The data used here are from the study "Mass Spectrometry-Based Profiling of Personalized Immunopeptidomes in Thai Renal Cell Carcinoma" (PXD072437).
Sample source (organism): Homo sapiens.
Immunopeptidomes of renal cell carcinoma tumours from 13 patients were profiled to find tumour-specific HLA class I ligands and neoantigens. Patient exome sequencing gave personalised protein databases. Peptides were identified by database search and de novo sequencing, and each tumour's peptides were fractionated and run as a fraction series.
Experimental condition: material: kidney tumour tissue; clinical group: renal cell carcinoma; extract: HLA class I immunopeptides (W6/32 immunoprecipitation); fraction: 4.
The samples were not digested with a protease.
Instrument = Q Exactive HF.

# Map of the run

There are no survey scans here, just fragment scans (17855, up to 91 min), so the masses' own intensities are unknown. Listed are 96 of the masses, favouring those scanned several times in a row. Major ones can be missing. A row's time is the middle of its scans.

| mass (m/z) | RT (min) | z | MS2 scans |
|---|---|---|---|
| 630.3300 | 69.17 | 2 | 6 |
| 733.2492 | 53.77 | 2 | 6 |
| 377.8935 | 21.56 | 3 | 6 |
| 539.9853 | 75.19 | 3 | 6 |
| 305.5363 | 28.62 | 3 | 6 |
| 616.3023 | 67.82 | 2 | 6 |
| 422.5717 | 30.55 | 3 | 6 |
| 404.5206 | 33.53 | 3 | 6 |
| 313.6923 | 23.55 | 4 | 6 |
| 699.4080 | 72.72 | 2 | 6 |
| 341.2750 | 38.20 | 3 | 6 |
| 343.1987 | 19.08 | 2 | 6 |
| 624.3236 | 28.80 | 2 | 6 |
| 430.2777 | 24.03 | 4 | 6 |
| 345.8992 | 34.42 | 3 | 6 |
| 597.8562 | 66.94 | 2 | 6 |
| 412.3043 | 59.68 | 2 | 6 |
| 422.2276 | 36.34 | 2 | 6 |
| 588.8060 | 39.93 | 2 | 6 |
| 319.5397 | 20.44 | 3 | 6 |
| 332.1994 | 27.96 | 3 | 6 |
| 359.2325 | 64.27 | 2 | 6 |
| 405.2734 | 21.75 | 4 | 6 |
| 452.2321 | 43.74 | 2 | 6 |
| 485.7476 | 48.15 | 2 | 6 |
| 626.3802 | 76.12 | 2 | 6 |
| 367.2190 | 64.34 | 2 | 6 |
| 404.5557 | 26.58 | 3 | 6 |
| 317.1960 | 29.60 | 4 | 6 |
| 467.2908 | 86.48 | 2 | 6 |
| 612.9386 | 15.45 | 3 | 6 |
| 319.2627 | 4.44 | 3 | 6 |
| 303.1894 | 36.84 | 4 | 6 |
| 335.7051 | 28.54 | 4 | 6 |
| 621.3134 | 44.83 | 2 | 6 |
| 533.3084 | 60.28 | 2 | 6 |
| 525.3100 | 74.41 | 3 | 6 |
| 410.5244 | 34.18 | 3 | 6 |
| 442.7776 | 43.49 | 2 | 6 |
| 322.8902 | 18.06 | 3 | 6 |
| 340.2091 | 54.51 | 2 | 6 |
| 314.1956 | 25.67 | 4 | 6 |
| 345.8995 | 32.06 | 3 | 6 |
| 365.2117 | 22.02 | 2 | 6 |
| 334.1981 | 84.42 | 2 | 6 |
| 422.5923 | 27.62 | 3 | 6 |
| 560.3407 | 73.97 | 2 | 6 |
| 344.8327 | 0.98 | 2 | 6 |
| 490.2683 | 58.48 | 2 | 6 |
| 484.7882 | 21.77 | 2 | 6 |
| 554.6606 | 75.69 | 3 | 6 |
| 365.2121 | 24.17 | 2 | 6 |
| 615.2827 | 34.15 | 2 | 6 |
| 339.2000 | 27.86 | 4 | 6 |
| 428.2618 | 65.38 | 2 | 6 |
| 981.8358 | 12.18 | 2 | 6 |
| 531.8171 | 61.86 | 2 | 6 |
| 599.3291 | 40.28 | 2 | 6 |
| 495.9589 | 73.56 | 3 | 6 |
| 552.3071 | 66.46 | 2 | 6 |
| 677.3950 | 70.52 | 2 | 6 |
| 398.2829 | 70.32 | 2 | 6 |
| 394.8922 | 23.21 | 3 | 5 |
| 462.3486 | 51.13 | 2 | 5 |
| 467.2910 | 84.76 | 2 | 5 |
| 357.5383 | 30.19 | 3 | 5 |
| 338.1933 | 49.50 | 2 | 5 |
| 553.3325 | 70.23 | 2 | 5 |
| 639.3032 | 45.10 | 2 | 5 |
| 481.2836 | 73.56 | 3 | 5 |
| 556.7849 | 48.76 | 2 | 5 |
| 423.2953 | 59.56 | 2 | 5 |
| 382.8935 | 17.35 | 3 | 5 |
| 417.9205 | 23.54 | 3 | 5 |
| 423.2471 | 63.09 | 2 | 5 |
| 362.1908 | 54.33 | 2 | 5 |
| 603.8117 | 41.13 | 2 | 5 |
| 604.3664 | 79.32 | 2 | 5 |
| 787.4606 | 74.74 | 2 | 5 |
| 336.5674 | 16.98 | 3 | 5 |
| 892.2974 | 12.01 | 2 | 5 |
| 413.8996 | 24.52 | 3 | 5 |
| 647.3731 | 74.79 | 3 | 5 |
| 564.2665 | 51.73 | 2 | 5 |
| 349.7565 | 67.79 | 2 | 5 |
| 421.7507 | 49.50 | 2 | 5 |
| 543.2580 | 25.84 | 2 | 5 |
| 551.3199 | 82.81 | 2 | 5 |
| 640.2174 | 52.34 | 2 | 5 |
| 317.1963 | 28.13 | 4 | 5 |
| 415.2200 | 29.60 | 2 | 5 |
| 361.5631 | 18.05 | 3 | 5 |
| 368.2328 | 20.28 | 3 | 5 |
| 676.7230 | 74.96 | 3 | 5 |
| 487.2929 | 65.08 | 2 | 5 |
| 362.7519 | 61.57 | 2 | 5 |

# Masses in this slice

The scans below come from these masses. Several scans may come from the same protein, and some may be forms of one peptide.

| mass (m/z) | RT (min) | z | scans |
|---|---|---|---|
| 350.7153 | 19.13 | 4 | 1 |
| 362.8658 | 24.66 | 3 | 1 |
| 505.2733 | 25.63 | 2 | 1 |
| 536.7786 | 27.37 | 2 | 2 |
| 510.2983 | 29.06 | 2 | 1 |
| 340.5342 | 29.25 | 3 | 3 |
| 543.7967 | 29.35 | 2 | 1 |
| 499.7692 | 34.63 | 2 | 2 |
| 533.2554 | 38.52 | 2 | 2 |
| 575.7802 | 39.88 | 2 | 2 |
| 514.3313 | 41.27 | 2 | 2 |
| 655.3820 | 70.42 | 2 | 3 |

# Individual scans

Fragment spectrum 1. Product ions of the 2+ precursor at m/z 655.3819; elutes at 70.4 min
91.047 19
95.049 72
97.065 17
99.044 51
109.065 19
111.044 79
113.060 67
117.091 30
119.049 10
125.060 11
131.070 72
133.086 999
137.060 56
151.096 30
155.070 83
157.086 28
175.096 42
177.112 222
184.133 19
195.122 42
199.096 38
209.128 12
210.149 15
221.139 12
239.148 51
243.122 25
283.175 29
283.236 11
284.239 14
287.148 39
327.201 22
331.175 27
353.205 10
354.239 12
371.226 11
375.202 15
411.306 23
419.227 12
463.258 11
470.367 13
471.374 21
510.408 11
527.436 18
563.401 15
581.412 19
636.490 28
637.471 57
Peak annotations: none
Proposed peptide: unassigned

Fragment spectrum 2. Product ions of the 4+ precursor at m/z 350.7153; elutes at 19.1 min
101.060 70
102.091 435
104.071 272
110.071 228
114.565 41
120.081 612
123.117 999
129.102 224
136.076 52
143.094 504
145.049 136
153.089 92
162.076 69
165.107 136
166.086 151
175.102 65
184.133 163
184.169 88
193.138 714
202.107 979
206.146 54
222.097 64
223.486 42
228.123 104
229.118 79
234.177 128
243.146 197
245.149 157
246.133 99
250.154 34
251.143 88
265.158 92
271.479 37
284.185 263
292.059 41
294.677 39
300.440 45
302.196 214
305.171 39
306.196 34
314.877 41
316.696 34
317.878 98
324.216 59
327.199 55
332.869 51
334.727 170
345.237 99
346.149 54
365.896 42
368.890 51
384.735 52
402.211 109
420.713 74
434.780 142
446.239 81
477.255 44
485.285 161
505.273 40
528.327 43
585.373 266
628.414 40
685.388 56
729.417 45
Peak annotations: none
Proposed peptide: unidentified

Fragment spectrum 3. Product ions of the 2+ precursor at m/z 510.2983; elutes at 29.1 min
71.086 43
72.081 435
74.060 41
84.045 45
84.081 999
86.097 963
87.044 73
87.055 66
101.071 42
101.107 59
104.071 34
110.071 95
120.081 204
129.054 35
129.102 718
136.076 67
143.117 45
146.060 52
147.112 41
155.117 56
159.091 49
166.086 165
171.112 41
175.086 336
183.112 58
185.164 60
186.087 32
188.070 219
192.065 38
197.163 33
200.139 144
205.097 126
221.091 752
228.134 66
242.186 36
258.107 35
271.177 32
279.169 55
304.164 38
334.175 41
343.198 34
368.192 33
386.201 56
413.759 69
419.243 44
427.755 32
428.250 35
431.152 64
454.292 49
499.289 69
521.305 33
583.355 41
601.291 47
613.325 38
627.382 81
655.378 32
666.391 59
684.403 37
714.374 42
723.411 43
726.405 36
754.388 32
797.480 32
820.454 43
Peak annotations: 84.081 immonium K-NH3; 86.097 immonium L/I; 120.081 immonium F; 166.086 y1; 200.139 b2; 627.382 b6; 499.289 b5; 87.055 immonium N; 101.107 a1; 183.112 b2-NH3; 386.201 b4; 279.169 y2; 419.243 b8-NH3++; 723.411 b7-H2O; 820.454 y7; 258.107 int AAD; 428.250 int ADLK; 368.192 b4-H2O; 521.305 y4; 427.755 b8++; 271.177 b3
Proposed peptide: KAADLKNLF (0.99)

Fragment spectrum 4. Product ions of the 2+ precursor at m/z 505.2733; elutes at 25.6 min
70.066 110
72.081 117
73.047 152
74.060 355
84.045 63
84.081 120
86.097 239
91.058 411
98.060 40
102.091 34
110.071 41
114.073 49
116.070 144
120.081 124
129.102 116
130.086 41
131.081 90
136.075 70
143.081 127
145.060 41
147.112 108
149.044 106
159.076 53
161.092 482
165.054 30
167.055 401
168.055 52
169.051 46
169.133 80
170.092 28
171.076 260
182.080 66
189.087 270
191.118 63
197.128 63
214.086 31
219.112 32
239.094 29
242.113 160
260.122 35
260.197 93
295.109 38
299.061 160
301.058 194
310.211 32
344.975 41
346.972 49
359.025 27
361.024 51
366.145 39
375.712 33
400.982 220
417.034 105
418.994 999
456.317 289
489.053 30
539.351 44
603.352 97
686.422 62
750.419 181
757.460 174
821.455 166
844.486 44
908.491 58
Peak annotations: 161.092 a2; 74.060 a1; 456.317 y4; 189.087 b2; 171.076 b2-H2O; 86.097 immonium L/I; 750.419 y6; 757.460 y7-CH4SO; 821.455 y7; 242.113 b3-H2O; 120.081 immonium F; 84.081 immonium K-NH3; 72.081 immonium V; 129.102 y1-H2O; 70.066 immonium P; 147.112 y1; 603.352 y5; 260.197 y2; 686.422 y6-CH4SO; 908.491 y8; 844.486 y8-CH4SO; 539.351 y5-CH4SO; 130.086 y1-NH3; 366.145 int AFM[Oxidation]; 260.122 b3; 375.712 y6++; 310.211 int PVL
Proposed peptide: TSAFM[Oxidation]PVLK (0.99)

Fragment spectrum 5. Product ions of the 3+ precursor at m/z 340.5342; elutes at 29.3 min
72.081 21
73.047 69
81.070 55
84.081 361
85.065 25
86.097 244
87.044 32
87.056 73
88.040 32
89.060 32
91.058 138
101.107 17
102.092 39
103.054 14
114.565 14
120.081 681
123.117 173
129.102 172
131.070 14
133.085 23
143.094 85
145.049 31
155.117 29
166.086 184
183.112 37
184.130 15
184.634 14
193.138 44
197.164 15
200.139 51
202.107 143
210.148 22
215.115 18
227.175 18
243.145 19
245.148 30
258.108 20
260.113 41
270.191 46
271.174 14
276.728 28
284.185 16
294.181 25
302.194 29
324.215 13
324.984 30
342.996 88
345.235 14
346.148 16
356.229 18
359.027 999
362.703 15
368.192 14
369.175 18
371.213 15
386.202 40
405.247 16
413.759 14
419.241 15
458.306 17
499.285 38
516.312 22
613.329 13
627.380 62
The same neutral mass as scan 3, at another charge and at about the same time. Recurring here: that scan's b2, b3, b4, b5, b6 and y1.
Peak annotations: 120.081 immonium F; 84.081 immonium K-NH3; 86.097 immonium L/I; 166.086 y1; 87.056 immonium N; 627.380 b6; 200.139 b2; 386.202 b4; 499.285 b5; 183.112 b2-NH3; 88.040 immonium D; 258.108 int AAD; 369.175 b4-NH3; 356.229 int LKN; 101.107 a1; 371.213 b7++; 362.703 b7-NH3++; 419.241 b8-NH3++; 271.174 b3; 368.192 b4-H2O
Proposed peptide: KAADLKNLF (0.99)

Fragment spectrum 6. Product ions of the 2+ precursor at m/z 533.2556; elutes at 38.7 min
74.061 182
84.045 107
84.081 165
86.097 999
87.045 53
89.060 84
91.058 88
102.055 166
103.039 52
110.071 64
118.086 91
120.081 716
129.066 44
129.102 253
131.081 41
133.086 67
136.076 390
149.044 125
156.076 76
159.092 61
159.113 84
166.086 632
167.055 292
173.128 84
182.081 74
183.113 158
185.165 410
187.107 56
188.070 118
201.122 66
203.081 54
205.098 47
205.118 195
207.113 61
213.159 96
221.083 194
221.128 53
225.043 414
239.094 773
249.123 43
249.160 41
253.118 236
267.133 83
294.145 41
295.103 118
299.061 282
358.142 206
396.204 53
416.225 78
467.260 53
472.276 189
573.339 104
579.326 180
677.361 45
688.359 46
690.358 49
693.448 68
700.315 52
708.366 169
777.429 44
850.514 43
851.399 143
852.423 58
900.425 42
Peak annotations: 120.081 immonium F; 166.086 y1; 358.142 b3; 74.061 immonium T; 579.326 y5; 708.366 y6; 102.055 immonium E; 183.113 a2; 84.045 a1; 267.133 y2; 690.358 y6-H2O; 249.123 y2-H2O; 900.425 b8; 294.145 b3-CH4SO
Proposed peptide: [Gln->pyro-Glu]-QVM[Oxidation]EGRVTF (0.99)

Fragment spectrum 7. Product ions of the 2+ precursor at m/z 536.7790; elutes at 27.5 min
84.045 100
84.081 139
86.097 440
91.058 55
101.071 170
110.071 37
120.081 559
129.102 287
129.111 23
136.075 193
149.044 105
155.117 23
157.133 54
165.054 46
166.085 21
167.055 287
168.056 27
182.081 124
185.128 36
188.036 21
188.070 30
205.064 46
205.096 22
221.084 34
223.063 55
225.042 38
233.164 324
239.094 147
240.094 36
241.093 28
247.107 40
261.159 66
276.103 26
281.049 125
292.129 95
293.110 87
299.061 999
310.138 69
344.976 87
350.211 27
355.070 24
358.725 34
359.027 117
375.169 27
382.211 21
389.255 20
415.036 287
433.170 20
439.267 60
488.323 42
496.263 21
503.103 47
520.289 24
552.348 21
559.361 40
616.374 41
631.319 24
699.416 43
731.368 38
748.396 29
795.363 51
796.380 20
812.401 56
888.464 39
Peak annotations: 120.081 immonium F; 86.097 immonium L/I; 233.164 a2; 136.075 immonium Y; 101.071 immonium Q; 84.081 immonium K-NH3; 182.081 y1; 84.045 immonium Q-NH3; 292.129 y2-H2O; 293.110 y2-NH3; 310.138 y2; 261.159 b2; 812.401 y7; 795.363 y7-NH3; 699.416 b7-CH4SO; 488.323 b4; 616.374 b6; 559.361 b5; 748.396 y7-CH4SO; 375.169 int VAGM[Oxidation]; 276.103 int AGM[Oxidation]; 382.211 b7++; 389.255 b3; 796.380 y7-NH3 M+1
Proposed peptide: FLKVAGM[Oxidation]QY (0.99)

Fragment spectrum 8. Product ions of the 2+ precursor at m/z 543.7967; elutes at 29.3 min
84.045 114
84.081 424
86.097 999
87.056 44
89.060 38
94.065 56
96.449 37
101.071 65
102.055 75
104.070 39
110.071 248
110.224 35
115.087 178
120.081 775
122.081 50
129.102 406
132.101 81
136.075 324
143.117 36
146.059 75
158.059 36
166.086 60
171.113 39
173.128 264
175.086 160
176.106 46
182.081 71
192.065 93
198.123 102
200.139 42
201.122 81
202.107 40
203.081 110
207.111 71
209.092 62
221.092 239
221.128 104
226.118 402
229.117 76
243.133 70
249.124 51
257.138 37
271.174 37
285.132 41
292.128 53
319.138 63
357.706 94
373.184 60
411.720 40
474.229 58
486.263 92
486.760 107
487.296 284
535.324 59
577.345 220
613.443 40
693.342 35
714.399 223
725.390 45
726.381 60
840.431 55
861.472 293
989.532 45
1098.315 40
Peak annotations: 120.081 immonium F; 226.118 b2; 861.472 y7; 110.071 immonium H; 714.399 y6; 577.345 y5; 84.045 immonium Q-NH3; 486.760 y8-NH3++; 198.123 a2; 357.706 y6++; 101.071 immonium Q; 209.092 b2-NH3; 373.184 b3; 166.086 y1; 989.532 y8; 411.720 b7++
Proposed peptide: PQFHGVRVF (0.99)

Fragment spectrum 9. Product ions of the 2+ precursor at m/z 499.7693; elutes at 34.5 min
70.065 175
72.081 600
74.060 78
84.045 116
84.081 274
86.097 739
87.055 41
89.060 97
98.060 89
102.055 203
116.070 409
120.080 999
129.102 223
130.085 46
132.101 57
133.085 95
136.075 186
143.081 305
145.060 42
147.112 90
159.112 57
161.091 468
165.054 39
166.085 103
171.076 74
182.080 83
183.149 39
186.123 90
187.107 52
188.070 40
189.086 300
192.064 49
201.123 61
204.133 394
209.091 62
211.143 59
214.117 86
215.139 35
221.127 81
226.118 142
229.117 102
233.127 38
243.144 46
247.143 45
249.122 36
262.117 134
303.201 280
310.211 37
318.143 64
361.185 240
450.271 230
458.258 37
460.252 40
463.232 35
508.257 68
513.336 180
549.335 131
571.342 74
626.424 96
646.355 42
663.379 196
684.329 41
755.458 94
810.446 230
Peak annotations: 120.080 immonium F; 72.081 immonium V; 161.091 a2; 204.133 y2; 189.086 b2; 303.201 y3; 84.081 immonium K-NH3; 361.185 int FNV; 450.271 y4; 810.446 y7; 129.102 y1-H2O; 663.379 y6; 262.117 int FN; 549.335 y5; 186.123 y2-H2O; 147.112 y1; 214.117 int NV; 221.127 int TF-CO; 74.060 immonium T; 171.076 b2-H2O; 508.257 int FNVF; 318.143 b3-H2O; 187.107 y2-NH3; 130.085 y1-NH3; 247.143 int VF; 646.355 y6-NH3; 87.055 immonium N; 460.252 int NVFV; 249.122 int TF
Proposed peptide: STFNVFVGK (0.99)

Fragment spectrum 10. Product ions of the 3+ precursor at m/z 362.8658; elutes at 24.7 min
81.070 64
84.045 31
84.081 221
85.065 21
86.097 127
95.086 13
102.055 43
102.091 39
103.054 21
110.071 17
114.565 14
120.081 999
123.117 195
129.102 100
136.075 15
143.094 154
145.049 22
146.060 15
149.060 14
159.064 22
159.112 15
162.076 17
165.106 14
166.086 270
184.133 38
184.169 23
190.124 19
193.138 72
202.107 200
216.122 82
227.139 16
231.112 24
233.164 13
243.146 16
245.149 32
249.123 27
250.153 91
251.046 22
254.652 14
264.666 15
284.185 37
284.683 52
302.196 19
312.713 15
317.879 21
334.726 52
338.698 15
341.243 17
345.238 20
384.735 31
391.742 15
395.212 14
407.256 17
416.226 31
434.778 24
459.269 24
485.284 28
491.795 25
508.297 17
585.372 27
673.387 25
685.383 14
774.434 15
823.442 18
Peak annotations: 120.081 immonium F; 166.086 y1; 84.081 immonium K-NH3; 102.055 immonium E; 84.045 immonium E-H2O; 249.123 y2-H2O; 673.387 b6
Proposed peptide: KTKSVEFTF (0.90)

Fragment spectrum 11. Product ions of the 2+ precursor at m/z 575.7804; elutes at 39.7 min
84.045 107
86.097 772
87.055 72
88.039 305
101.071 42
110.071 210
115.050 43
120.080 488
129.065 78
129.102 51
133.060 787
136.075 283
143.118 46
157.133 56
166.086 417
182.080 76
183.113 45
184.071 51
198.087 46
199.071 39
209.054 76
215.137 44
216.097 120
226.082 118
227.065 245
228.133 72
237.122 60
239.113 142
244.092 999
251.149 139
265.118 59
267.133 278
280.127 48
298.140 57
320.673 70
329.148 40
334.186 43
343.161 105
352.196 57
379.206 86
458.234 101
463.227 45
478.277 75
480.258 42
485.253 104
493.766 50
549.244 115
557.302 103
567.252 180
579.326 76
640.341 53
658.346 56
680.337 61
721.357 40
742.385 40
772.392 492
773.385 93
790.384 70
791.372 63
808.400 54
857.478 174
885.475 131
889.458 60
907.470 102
Peak annotations: 244.092 b2; 86.097 immonium L/I; 120.080 immonium F; 166.086 y1; 88.039 a1; 136.075 immonium Y; 227.065 b2-NH3; 110.071 immonium H; 567.252 y4; 239.113 int HT; 251.149 int IH; 216.097 a2; 226.082 b2-H2O; 549.244 y4-H2O; 84.045 immonium Q-NH3; 343.161 b3; 907.470 y7; 379.206 int QIH; 478.277 int VQIH; 228.133 int QV; 790.384 y6-H2O; 791.372 y6-NH3; 680.337 y5; 889.458 y7-H2O; 237.122 int TY-CO; 265.118 int TY; 352.196 int IHT; 808.400 y6; 334.186 int IHT-H2O; 480.258 int QIHT; 101.071 immonium Q; 329.148 y2; 721.357 b6
Proposed peptide: DQVQIHTYF (0.99)

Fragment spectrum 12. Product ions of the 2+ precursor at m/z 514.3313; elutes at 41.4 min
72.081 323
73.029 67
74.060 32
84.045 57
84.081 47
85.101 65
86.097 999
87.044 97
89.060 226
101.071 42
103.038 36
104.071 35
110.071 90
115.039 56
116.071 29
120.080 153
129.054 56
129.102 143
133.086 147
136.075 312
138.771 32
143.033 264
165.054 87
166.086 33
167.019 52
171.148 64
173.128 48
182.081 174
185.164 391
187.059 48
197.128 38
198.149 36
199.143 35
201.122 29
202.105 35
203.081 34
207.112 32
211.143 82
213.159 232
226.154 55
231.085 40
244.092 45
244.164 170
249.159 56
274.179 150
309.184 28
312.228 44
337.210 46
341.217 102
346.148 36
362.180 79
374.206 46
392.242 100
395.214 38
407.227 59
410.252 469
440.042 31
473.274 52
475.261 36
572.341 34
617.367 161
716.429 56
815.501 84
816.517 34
Peak annotations: 86.097 immonium L/I; 185.164 a2; 72.081 immonium V; 136.075 immonium Y; 213.159 b2; 244.164 y2; 617.367 y5; 129.102 y1-H2O; 815.501 y7; 211.143 int PL; 171.148 int VV-CO; 407.227 y3; 716.429 y6; 226.154 y2-H2O; 473.274 int VPLY; 84.081 immonium K-NH3; 374.206 int PLY; 312.228 b3; 197.128 int VP; 199.143 int VV; 816.517 y7 M+1; 309.184 y5++
Proposed peptide: LVVVPLYPK (0.99)

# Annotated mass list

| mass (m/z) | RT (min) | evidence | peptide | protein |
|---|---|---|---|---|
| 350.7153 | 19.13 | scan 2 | no label | - |
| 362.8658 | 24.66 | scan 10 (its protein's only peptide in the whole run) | KTKSVEFTF | CD47 (rests on one peptide) |
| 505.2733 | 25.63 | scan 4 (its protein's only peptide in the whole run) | TSAFM[Oxidation]PVLK | SEC31A (rests on one peptide) |
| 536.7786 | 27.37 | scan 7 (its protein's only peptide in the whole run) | FLKVAGM[Oxidation]QY | RASA4 (or a close relative) (rests on one peptide) |
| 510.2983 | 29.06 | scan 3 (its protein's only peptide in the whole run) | KAADLKNLF | SLTM (rests on one peptide) |
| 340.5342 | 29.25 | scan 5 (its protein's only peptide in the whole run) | KAADLKNLF | SLTM (rests on one peptide) |
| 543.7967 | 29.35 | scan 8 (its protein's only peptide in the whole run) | PQFHGVRVF | ORMDL2 (rests on one peptide) |
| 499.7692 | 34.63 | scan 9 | STFNVFVGK | FKBP9 |
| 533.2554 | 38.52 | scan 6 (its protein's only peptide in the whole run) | [Gln->pyro-Glu]-QVM[Oxidation]EGRVTF | GGA2 (rests on one peptide) |
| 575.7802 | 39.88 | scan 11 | DQVQIHTYF | FKBP9 |
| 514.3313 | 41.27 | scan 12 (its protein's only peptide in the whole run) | LVVVPLYPK | DHX32 (rests on one peptide) |
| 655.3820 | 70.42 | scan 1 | no label | - |

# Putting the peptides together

- Scans 9 and 11: 2 peptides of Peptidyl-prolyl cis-trans isomerase FKBP9 (FKBP9, O95302). These scans cover residues 79-87 and 146-154 of its 570 residues.